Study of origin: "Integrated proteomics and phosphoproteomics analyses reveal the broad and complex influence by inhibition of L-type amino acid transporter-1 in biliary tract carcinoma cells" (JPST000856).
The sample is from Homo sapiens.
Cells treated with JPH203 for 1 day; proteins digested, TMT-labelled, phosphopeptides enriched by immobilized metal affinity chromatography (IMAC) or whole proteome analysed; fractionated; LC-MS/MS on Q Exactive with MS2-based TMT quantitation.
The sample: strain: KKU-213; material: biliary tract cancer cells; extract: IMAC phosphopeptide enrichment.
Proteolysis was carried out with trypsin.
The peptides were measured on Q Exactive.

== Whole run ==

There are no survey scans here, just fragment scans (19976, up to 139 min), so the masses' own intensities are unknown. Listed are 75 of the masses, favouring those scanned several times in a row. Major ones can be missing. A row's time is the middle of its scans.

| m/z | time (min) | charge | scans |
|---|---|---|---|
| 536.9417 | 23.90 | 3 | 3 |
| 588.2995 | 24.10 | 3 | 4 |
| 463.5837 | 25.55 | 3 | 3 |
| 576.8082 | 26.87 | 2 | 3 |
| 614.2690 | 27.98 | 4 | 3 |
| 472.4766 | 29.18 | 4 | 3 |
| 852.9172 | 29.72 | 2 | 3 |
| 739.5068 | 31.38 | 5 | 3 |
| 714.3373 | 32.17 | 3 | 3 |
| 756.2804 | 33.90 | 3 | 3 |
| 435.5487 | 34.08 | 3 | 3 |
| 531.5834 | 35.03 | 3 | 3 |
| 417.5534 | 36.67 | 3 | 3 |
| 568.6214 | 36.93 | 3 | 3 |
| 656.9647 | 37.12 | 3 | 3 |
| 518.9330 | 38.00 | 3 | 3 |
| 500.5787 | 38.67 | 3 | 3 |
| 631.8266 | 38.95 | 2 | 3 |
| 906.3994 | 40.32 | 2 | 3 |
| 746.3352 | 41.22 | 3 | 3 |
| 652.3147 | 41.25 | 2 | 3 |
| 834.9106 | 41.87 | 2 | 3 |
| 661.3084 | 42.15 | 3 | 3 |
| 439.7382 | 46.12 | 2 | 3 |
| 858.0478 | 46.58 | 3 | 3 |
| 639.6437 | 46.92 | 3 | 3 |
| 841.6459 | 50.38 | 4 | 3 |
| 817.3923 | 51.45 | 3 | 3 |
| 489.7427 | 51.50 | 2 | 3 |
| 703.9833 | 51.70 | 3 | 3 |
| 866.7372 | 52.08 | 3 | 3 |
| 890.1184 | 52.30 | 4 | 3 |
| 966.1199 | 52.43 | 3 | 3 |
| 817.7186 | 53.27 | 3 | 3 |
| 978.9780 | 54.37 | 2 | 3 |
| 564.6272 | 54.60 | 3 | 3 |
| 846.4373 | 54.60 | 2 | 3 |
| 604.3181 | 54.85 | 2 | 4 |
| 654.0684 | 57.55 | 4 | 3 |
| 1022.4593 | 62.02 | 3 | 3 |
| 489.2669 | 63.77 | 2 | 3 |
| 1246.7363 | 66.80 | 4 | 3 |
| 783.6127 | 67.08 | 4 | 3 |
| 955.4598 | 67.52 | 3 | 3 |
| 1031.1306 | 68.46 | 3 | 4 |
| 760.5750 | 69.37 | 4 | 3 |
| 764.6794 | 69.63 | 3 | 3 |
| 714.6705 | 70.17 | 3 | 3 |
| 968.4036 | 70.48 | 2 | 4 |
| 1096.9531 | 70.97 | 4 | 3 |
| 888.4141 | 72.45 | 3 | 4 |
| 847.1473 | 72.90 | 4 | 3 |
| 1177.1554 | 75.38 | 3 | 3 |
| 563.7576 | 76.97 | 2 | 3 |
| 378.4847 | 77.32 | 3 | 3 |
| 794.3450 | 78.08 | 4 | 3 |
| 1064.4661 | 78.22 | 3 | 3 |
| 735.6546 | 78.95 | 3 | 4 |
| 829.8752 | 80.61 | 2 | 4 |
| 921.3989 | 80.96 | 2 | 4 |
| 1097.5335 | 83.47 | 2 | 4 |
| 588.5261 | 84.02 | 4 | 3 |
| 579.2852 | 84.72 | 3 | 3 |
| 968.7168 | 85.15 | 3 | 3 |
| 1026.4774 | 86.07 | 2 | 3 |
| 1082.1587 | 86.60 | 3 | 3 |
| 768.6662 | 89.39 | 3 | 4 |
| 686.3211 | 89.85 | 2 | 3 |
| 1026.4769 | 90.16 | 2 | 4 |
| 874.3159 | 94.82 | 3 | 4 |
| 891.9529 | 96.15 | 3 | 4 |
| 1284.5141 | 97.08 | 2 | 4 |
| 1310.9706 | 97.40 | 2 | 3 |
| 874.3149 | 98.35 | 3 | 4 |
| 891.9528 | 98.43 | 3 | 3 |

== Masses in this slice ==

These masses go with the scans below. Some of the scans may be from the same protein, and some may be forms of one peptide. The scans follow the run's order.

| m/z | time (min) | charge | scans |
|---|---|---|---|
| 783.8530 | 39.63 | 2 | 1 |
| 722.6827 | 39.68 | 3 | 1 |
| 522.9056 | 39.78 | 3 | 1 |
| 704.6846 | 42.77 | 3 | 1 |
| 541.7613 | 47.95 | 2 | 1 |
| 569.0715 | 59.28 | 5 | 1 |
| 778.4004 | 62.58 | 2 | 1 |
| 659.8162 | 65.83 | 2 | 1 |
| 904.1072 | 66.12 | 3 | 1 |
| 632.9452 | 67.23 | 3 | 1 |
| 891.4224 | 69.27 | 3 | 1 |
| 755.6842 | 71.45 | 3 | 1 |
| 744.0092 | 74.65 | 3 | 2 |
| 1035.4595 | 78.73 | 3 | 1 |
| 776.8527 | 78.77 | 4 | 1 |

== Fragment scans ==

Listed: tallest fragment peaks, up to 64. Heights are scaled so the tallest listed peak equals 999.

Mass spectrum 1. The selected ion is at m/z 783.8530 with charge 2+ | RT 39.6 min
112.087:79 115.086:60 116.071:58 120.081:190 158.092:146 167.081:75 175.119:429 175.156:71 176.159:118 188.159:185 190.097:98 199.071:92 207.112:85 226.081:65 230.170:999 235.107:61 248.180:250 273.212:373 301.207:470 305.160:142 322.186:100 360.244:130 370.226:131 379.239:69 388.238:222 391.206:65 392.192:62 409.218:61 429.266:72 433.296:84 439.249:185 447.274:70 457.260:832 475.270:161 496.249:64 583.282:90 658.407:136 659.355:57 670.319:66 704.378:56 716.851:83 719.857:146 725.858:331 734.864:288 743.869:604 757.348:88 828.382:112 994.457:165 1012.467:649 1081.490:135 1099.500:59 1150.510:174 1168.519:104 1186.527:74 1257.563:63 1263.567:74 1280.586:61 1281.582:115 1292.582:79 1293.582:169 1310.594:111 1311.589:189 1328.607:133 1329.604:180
Candidate sequences:
* (+229.16)-ASS(+79.97)PSASSSSSFR (moderate, 75%)
* (+229.16)-ASSPS(+79.97)ASSSSSFR (very low, 20%)
Protein: Zinc finger CCCH domain-containing protein 3 (ZC3H3, Q8IXZ2)
Explained peaks for the leading candidate:
112.087,imm R-NH3
120.081,imm F
158.092,y1-NH3
175.119,y1
207.112,internal SF-CO
230.170,cleaved tag
235.107,internal SF
273.212,a1
301.207,b1
305.160,y2-NH3
322.186,y2
360.244,a2
370.226,b2-H2O
388.238,b2
391.206,y3-H2O
392.192,y3-NH3
409.218,y3
457.260,b3-H3PO4
496.249,y4
583.282,y5
670.319,y6
734.864,prec-H3PO4^2+
757.348,y7
828.382,y8
994.457,y10-H2O
1012.467,y10
1081.490,y11-H3PO4
1168.519,y12-H3PO4

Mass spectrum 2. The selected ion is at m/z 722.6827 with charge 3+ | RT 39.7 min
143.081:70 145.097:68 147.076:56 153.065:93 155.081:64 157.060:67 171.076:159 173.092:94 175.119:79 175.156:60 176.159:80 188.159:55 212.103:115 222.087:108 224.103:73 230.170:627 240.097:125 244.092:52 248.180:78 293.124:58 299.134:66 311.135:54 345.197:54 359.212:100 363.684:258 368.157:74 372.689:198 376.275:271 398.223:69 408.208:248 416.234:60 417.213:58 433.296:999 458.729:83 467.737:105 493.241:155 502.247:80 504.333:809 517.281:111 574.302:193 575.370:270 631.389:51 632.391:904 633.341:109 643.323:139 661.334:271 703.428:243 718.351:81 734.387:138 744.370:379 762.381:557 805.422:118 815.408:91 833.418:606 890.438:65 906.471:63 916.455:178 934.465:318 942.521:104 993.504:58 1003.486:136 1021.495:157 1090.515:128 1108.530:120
Candidate sequences:
* (+229.16)-EGTGSTATSSSS(+79.97)TAGAAGK(+229.16) (low, 50%)
* (+229.16)-EGTGSTATSSS(+79.97)STAGAAGK(+229.16) (very low, 20%)
* (+229.16)-EGTGSTATSSSST(+79.97)AGAAGK(+229.16) (very low, 20%)
Protein: Eukaryotic translation initiation factor 3 subunit H (EIF3H, O15372)
Explained peaks for the leading candidate:
143.081,internal AA
145.097,internal TA-CO
155.081,internal TA-H2O
173.092,internal TA
230.170,cleaved tag
359.212,b1
376.275,y1
398.223,b2-H2O
416.234,b2
433.296,y2
504.333,y3
517.281,b3
574.302,b4
575.370,y4
632.391,y5
633.341,a5
643.323,b5-H2O
661.334,b5
703.428,y6
734.387,a6
744.370,b6-H2O
762.381,b6
805.422,a7
815.408,b7-H2O
833.418,b7
906.471,a8
916.455,b8-H2O
934.465,b8
993.504,a9
1003.486,b9-H2O
1021.495,b9
1090.515,b10-H2O
1108.530,b10

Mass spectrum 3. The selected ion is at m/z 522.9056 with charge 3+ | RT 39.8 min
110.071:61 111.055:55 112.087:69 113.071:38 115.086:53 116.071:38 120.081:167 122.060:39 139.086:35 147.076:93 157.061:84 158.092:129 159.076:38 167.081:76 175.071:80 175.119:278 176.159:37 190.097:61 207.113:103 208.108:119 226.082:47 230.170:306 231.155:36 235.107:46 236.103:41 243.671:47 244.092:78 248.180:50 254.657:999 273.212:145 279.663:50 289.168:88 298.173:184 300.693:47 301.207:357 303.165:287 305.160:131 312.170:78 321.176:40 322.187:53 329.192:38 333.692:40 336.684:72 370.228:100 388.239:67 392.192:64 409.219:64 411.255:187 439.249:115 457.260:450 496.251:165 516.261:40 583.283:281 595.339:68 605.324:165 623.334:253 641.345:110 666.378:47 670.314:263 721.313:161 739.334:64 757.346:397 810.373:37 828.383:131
Candidate sequences:
* (+229.16)-ASS(+79.97)PSASSSSSFR (very high, 98%)
Protein: Zinc finger CCCH domain-containing protein 3 (ZC3H3, Q8IXZ2)
Explained peaks:
112.087,imm R-NH3
120.081,imm F
147.076,internal SS-CO
157.061,internal SS-H2O
158.092,y1-NH3
159.076,internal SA
175.071,internal SS
175.119,y1
207.113,internal SF-CO
230.170,cleaved tag
235.107,internal SF
273.212,a1
301.207,b1
305.160,y2-NH3
322.187,y2
370.228,b2-H2O
388.239,b2
392.192,y3-NH3
409.219,y3
457.260,b3-H3PO4
496.251,y4
583.283,y5
641.345,b5-H3PO4
670.314,y6
721.313,b5-H2O
757.346,y7
828.383,y8

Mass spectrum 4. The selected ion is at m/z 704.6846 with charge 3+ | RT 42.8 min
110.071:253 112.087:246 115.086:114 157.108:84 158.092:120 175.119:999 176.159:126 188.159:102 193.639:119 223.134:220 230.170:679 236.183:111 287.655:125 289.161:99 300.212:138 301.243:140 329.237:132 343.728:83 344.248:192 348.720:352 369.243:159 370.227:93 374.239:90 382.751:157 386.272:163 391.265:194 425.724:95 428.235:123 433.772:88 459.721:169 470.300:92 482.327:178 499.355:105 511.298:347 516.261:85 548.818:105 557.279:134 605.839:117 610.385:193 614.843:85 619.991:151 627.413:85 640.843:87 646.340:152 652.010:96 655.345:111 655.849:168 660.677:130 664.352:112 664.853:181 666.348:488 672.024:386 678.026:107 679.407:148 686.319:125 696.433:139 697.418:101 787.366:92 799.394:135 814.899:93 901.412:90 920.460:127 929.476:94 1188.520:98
Candidate sequences:
* (+229.16)-RLQS(+79.97)IGTENTEENRR (very high, 99%)
Protein: Fructose-bisphosphate aldolase A (ALDOA, P04075)
Explained peaks:
112.087,imm R-NH3
157.108,y1-H2O
158.092,y1-NH3
175.119,y1
193.639,b1^2+
223.134,y3^2+
230.170,cleaved tag
287.655,y4^2+
348.720,b4-H3PO4^2+
386.272,b1
428.235,y3-NH3
433.772,b6-H3PO4^2+
459.721,y7^2+
482.327,b2-NH3
499.355,b2
548.818,b8-H3PO4^2+
557.279,y4-NH3
605.839,b9-H3PO4^2+
610.385,b3-NH3
627.413,b3
672.024,prec-H3PO4^3+
686.319,y5-NH3
696.433,b4-H3PO4
787.366,y6-NH3
814.899,y14-H3PO4^2+
901.412,y7-NH3
1188.520,y10-NH3

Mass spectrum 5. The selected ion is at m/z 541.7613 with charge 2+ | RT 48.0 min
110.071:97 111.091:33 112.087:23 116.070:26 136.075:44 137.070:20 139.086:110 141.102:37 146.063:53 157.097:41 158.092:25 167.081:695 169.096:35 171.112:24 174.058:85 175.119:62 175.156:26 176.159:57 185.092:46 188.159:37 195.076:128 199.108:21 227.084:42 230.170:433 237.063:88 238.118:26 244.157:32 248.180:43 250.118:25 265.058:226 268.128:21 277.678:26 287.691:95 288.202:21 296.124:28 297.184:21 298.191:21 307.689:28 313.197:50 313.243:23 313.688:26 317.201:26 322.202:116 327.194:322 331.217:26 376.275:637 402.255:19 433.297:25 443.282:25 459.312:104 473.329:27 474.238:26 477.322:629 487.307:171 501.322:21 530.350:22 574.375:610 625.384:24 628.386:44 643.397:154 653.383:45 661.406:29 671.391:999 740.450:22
Candidate sequences:
* (+42.01)-MAPS(+79.97)PTK(+229.16) (very high, 99%)
Protein: a variant or close relative of RNA-binding protein with serine-rich domain 1 (RNPS1, Q15287)
Explained peaks:
146.063,a1
174.058,b1
227.084,b2-H2O
230.170,cleaved tag
322.202,y4-H3PO4^2+
376.275,y1
459.312,y2-H2O
477.322,y2
574.375,y3
643.397,y4-H3PO4
740.450,y5-H3PO4

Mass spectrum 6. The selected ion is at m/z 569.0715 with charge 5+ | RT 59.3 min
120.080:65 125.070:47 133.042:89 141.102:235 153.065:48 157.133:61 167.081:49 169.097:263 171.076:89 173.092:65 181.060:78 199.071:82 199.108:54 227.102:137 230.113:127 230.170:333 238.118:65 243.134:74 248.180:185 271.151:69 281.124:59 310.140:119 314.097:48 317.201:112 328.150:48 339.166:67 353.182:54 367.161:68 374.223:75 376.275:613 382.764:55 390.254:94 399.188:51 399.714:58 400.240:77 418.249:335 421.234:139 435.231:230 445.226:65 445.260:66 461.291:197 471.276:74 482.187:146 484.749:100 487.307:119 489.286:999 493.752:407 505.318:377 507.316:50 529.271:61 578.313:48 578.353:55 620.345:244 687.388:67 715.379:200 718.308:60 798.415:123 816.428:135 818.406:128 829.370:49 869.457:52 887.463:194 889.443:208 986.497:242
Candidate sequences:
* (+229.16)-STAPETAIEC(+57.02)TQAPAPAS(+79.97)EDEK(+229.16) (very high, 99%)
Protein: Chromodomain-helicase-DNA-binding protein 4 (CHD4, Q14839)
Explained peaks:
133.042,imm C(cam)
141.102,internal AP-CO
169.097,internal AP
173.092,internal TA
199.108,internal PE-CO
227.102,internal PE
230.113,internal TQ
230.170,cleaved tag
243.134,internal IE
310.140,internal PET-H2O
317.201,b1
328.150,internal PET
376.275,y1
390.254,a2
399.188,internal TAPE
400.240,b2-H2O
418.249,b2
445.226,y6-H3PO4^2+
461.291,a3
471.276,b3-H2O
487.307,y2-H2O
489.286,b3
493.752,y7-H3PO4^2+
505.318,y2
529.271,y8-H3PO4^2+
620.345,y3
687.388,a5
715.379,b5
798.415,b6-H2O
816.428,b6
818.406,y5-H3PO4
869.457,b7-H2O
887.463,b7
889.443,y6-H3PO4
986.497,y7-H3PO4

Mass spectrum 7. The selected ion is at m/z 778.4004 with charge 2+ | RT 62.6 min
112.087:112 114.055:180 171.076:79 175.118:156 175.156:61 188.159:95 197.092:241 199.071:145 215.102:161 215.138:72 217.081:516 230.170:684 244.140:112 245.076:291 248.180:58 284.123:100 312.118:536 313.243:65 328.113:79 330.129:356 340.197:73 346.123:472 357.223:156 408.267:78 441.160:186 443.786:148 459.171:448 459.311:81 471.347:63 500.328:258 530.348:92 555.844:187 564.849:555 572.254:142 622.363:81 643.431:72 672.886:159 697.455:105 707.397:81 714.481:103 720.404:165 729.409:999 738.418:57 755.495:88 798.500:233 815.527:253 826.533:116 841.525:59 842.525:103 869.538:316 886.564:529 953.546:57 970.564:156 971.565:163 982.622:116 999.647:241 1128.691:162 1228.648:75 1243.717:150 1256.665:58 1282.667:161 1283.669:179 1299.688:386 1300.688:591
Candidate sequences:
* (+42.01)-ATDELATK(+229.16)LS(+79.97)R (very high, 98%)
Protein: EF-hand domain-containing protein D2 (EFHD2, Q96C19)
Explained peaks:
112.087,imm R-NH3
114.055,b1
175.118,y1
197.092,b2-H2O
199.071,internal TD-H2O
215.102,b2
217.081,internal TD
230.170,cleaved tag
244.140,y2-H3PO4
245.076,internal DE
312.118,b3-H2O
328.113,internal TDE-H2O
330.129,b3
346.123,internal TDE
357.223,y3-H3PO4
408.267,y5-H3PO4^2+
441.160,b4-H2O
443.786,y6-H3PO4^2+
459.171,b4
459.311,internal TK(+229.16)
471.347,internal K(+229.16)L
500.328,y7-H3PO4^2+
530.348,internal ATK(+229.16)
564.849,y8-H3PO4^2+
572.254,b5
622.363,y9-H3PO4^2+
643.431,internal LATK(+229.16)
672.886,y10-H3PO4^2+
714.481,y4-H3PO4
729.409,prec-H3PO4^2+
815.527,y5-H3PO4
886.564,y6-H3PO4
999.647,y7-H3PO4
1128.691,y8-H3PO4
1243.717,y9-H3PO4

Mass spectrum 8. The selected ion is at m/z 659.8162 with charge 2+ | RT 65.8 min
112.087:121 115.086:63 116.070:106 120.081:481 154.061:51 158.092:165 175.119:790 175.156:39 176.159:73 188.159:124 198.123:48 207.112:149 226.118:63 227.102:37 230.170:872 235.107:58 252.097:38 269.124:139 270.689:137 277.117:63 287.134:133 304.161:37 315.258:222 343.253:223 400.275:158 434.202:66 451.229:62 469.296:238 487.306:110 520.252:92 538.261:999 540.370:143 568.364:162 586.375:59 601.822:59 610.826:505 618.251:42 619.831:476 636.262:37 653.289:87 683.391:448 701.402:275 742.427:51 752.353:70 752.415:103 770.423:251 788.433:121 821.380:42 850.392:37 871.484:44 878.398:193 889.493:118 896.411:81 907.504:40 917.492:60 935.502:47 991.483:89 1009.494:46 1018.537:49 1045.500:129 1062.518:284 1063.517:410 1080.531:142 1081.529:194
Candidate sequences:
* (+229.16)-LGS(+79.97)VDSFER (very high, 99%)
Protein: TBC1 domain family member 4 (TBC1D4, O60343)
Explained peaks:
112.087,imm R-NH3
120.081,imm F
158.092,y1-NH3
175.119,y1
207.112,internal SF-CO
230.170,cleaved tag
235.107,internal SF
277.117,internal FE
287.134,y2-NH3
304.161,y2
315.258,a1
343.253,b1
400.275,b2
434.202,y3-NH3
451.229,y3
469.296,b3-H3PO4
520.252,y4-H2O
538.261,y4
568.364,b4-H3PO4
610.826,prec-H3PO4^2+
636.262,y5-NH3
653.289,y5
683.391,b5-H3PO4
752.353,y6
770.423,b6-H3PO4
821.380,y7-H3PO4
850.392,b6-H2O
878.398,y8-H3PO4
917.492,b7-H3PO4

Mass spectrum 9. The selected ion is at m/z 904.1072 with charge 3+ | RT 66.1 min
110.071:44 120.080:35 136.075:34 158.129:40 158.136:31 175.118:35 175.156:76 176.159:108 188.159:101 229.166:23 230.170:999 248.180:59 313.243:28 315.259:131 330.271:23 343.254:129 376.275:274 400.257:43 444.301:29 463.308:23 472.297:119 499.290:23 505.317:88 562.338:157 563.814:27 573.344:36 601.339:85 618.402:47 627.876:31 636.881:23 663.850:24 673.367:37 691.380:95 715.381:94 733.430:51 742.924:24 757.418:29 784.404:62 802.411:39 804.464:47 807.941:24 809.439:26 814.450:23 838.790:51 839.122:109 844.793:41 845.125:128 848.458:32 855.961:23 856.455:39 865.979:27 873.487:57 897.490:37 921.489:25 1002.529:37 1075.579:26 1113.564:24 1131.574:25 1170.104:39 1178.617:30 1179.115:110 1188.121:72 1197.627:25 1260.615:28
Candidate sequences:
* (+229.16)-IEENS(+79.97)LK(+229.16)EEES(+79.97)IEGEK(+229.16) (very high, 99%)
Protein: Chromodomain-helicase-DNA-binding protein 4 (CHD4, Q14839)
Explained peaks:
230.170,cleaved tag
315.259,a1
343.254,b1
376.275,y1
444.301,a2
472.297,b2
505.317,y2
562.338,y3
573.344,a3
601.339,b3
627.876,b7-H3PO4^2+
673.367,y4-H2O
691.380,y4
715.381,b4
784.404,b5-H3PO4
804.464,y5
809.439,y10-H3PO4^2+
865.979,y11-H3PO4^2+
873.487,y6-H3PO4
897.490,b6-H3PO4
1002.529,y7-H3PO4
1131.574,y8-H3PO4
1260.615,y9-H3PO4

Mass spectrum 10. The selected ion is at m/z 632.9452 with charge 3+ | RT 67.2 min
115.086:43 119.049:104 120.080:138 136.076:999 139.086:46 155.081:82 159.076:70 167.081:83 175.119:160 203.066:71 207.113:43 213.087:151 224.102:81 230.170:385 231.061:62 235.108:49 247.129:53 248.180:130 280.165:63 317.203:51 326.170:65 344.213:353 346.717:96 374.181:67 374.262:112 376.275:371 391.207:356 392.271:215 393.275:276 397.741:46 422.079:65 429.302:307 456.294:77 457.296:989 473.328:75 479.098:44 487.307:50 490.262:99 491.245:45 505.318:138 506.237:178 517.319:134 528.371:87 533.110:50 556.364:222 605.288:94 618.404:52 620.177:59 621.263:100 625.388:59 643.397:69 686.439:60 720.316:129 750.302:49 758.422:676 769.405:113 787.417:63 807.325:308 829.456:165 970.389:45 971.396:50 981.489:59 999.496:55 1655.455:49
Candidate sequences:
* (+229.16)-GGLVSDAYGEDDFS(+79.97)R (very high, 99%)
Protein: SAP30-binding protein (SAP30BP, Q9UHR5)
Explained peaks:
120.080,imm F
136.076,imm Y
175.119,y1
203.066,internal SD
207.113,internal AY-CO
230.170,cleaved tag
231.061,internal DD
235.108,internal AY
344.213,b2
391.207,y3-H3PO4
429.302,a3
457.296,b3
506.237,y4-H3PO4
528.371,a4
556.364,b4
621.263,y5-H3PO4
625.388,b5-H2O
643.397,b5
750.302,y6-H3PO4
758.422,b6
807.325,y7-H3PO4
829.456,b7
970.389,y8-H3PO4
971.396,y8-H3PO4 13C

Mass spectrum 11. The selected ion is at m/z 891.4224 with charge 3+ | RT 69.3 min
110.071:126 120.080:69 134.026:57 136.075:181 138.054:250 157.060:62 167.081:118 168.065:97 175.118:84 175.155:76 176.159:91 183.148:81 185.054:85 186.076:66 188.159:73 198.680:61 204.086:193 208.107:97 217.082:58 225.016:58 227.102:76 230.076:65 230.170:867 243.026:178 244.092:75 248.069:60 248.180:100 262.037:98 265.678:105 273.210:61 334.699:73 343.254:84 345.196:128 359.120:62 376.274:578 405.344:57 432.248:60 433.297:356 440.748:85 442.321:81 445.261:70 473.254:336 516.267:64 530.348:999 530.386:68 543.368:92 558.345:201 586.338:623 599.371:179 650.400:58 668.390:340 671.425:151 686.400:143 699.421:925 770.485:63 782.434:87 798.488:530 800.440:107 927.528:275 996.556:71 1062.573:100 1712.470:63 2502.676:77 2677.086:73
Candidate sequences:
* (+229.16)-DQLLVESC(+57.02)DNEELNSS(+79.97)PGK(+229.16) (high, 95%)
Protein: Rho guanine nucleotide exchange factor 26 (ARHGEF26, Q96DR7)
Explained peaks:
217.082,internal ES
230.076,internal DN
230.170,cleaved tag
244.092,internal NE
248.069,internal SC(+57.02)
265.678,y3^2+
345.196,b1
359.120,internal DNE
376.274,y1
433.297,y2
445.261,a2
473.254,b2
530.348,y3
558.345,a3
586.338,b3
599.371,y4-H3PO4
671.425,a4
686.400,y5-H3PO4
699.421,b4
798.488,b5
800.440,y6-H3PO4
927.528,b6
996.556,b7-H2O

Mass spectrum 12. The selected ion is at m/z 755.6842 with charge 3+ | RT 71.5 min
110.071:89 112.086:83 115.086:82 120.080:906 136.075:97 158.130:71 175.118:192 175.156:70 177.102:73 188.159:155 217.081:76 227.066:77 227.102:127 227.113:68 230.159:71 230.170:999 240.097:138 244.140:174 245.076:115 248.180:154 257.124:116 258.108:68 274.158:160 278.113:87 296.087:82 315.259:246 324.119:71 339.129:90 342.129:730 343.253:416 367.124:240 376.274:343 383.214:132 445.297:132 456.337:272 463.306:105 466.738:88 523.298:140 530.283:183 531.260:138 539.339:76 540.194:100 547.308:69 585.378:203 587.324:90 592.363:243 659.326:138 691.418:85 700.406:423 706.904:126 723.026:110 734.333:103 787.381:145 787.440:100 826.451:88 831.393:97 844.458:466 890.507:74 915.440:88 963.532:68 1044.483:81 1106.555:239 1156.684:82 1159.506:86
Candidate sequences:
* (+229.16)-ILEDSGFDEQQEFRS(+79.97)R (very high, 99%)
Protein: TBC1 domain family member 4 (TBC1D4, O60343)
Explained peaks:
112.086,imm R-NH3
120.080,imm F
175.118,y1
217.081,internal ED-CO
227.066,internal ED-H2O
230.170,cleaved tag
240.097,internal EQ-H2O
244.140,y2-H3PO4
245.076,internal ED
257.124,internal QQ
258.108,internal EQ
274.158,y4-H3PO4^2+
315.259,a1
343.253,b1
456.337,b2
466.738,y7-H3PO4^2+
531.260,y8-H3PO4^2+
547.308,y4-H3PO4
585.378,b3
700.406,b4
723.026,prec-H3PO4^3+
734.333,y12-H3PO4^2+
787.440,b5
826.451,b6-H2O
844.458,b6
1106.555,b8

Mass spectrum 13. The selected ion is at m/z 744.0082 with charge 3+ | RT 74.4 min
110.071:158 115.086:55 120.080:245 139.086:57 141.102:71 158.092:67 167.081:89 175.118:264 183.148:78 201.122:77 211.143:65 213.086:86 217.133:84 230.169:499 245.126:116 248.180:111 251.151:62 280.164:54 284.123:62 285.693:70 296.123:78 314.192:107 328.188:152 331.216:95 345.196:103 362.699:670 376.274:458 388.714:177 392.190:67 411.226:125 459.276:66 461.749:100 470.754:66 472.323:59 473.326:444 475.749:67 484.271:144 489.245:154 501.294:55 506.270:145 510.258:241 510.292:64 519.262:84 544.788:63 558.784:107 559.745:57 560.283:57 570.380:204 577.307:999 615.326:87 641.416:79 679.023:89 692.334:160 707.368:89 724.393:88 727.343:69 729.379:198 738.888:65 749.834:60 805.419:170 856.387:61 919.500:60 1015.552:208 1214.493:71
Candidate sequences:
* (+229.16)-DRPGS(+79.97)PES(+79.97)PLLDAPFSR (very high, 99%)
Protein: Protein Shroom3 (SHROOM3, Q8TF72)
Explained peaks:
120.080,imm F
158.092,y1-NH3
175.118,y1
183.148,internal PL-CO
211.143,internal PL
230.169,cleaved tag
245.126,y2-NH3
251.151,b2^2+
284.123,internal DAP
328.188,b4^2+
345.196,b1
362.699,b5-H3PO4^2+
392.190,y3-NH3
411.226,b6-H3PO4^2+
475.749,b7-H3PO4^2+
484.271,b2-NH3
489.245,y4-NH3
501.294,b2
506.270,y4
510.292,internal PLLDA
560.283,y5-NH3
577.307,y5
692.334,y6
724.393,b5-H3PO4
805.419,y7
1015.552,y9

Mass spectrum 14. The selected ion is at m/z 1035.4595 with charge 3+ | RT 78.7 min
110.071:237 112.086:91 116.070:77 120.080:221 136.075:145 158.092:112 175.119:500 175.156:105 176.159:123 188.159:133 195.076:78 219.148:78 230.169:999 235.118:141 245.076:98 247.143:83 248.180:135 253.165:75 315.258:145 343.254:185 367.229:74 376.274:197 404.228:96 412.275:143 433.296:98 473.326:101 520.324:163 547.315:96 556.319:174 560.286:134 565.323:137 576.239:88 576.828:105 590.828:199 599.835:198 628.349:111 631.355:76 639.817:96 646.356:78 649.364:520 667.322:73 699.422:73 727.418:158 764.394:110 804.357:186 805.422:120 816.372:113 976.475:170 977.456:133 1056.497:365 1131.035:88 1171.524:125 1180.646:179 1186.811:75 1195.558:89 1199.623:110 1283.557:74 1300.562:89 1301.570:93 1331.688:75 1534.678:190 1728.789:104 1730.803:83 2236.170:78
Candidate sequences:
* (+229.16)-IS(+79.97)ESVLRDS(+79.97)PPPHEDYEDEVFVR (moderate, 75%)
* (+229.16)-ISES(+79.97)VLRDS(+79.97)PPPHEDYEDEVFVR (very low, 10%)
Protein: Protein Shroom3 (SHROOM3, Q8TF72)
Explained peaks for the leading candidate:
110.071,imm H
112.086,imm R-NH3
120.080,imm F
136.075,imm Y
158.092,y1-NH3
175.119,y1
219.148,internal VF-CO
230.169,cleaved tag
235.118,internal PH
245.076,internal ED
247.143,internal VF
315.258,a1
343.254,b1
404.228,y3-NH3
412.275,b2-H3PO4
520.324,y4
556.319,b8-H3PO4^2+
576.239,internal PPHED
628.349,b4-H3PO4
631.355,y5-H2O
639.817,b9-H3PO4^2+
649.364,y5
727.418,b5-H3PO4
764.394,y6
816.372,y13^2+
1056.497,y8
1171.524,y9
1300.562,y10
1301.570,y10 13C
1534.678,y12
1728.789,y14

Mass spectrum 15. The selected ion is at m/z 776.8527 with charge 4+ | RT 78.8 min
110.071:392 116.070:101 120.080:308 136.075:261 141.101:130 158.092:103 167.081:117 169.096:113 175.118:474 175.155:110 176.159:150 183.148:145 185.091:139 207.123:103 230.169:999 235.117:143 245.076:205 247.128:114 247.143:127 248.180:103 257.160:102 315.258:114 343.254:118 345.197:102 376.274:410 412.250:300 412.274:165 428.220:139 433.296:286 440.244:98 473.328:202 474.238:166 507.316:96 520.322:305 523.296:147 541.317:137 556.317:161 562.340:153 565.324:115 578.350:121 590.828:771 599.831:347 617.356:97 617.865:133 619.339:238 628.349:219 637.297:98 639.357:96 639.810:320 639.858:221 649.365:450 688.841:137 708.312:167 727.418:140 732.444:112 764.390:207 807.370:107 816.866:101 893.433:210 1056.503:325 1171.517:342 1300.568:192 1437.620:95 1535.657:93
Candidate sequences:
* (+229.16)-IS(+79.97)ESVLRDS(+79.97)PPPHEDYEDEVFVR (very high, 99%)
Protein: Protein Shroom3 (SHROOM3, Q8TF72)
Explained peaks:
110.071,imm H
120.080,imm F
136.075,imm Y
158.092,y1-NH3
175.118,y1
207.123,internal PH-CO
230.169,cleaved tag
235.117,internal PH
245.076,internal ED
247.143,internal VF
257.160,y2-NH3
315.258,a1
343.254,b1
412.274,b2-H3PO4
520.322,y4
541.317,b3-H3PO4
556.317,b8-H3PO4^2+
628.349,b4-H3PO4
639.810,b9-H3PO4^2+
649.365,y5
708.312,b4-H2O
727.418,b5-H3PO4
764.390,y6
893.433,y7
1056.503,y8
1171.517,y9
1300.568,y10
1437.620,y11

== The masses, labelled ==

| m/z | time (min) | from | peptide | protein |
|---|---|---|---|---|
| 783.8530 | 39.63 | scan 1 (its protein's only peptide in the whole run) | (+229.16)-ASS(+79.97)PSASSSSSFR (site uncertain) | ZC3H3 (rests on one peptide) |
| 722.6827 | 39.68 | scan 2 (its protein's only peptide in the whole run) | (+229.16)-EGTGSTATSSSS(+79.97)TAGAAGK(+229.16) (site uncertain) | EIF3H (rests on one peptide) |
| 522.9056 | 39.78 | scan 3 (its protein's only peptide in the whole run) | (+229.16)-ASS(+79.97)PSASSSSSFR | ZC3H3 (rests on one peptide) |
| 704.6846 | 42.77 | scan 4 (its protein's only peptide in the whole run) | (+229.16)-RLQS(+79.97)IGTENTEENRR | ALDOA (rests on one peptide) |
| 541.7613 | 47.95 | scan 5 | (+42.01)-MAPS(+79.97)PTK(+229.16) | a variant or close relative of RNPS1 |
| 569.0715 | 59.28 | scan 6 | (+229.16)-STAPETAIEC(+57.02)TQAPAPAS(+79.97)EDEK(+229.16) | CHD4 |
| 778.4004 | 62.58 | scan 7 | (+42.01)-ATDELATK(+229.16)LS(+79.97)R | EFHD2 |
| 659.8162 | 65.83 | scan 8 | (+229.16)-LGS(+79.97)VDSFER | TBC1D4 |
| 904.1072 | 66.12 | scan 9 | (+229.16)-IEENS(+79.97)LK(+229.16)EEES(+79.97)IEGEK(+229.16) | CHD4 |
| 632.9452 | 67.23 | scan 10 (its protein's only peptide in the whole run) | (+229.16)-GGLVSDAYGEDDFS(+79.97)R | SAP30BP (rests on one peptide) |
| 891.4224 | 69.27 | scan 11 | (+229.16)-DQLLVESC(+57.02)DNEELNSS(+79.97)PGK(+229.16) | ARHGEF26 |
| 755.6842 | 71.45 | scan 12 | (+229.16)-ILEDSGFDEQQEFRS(+79.97)R | TBC1D4 |
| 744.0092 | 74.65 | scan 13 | (+229.16)-DRPGS(+79.97)PES(+79.97)PLLDAPFSR | SHROOM3 |
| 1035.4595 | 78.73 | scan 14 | (+229.16)-IS(+79.97)ESVLRDS(+79.97)PPPHEDYEDEVFVR (site uncertain) | SHROOM3 |
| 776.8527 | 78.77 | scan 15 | (+229.16)-IS(+79.97)ESVLRDS(+79.97)PPPHEDYEDEVFVR | SHROOM3 |

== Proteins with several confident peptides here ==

- Scans 6 and 9: 2 peptides of Chromodomain-helicase-DNA-binding protein 4 (CHD4, Q14839). These scans cover residues 1566-1581 and 1585-1606 of its 1912 residues.
- Scans 8 and 12: 2 peptides of TBC1 domain family member 4 (TBC1D4, O60343). These scans cover residues 300-315 and 586-594 of its 1298 residues.
- Scans 13, 14 and 15: 2 peptides of Protein Shroom3 (SHROOM3, Q8TF72). These scans cover residues 906-922 and 1489-1511 of its 1996 residues.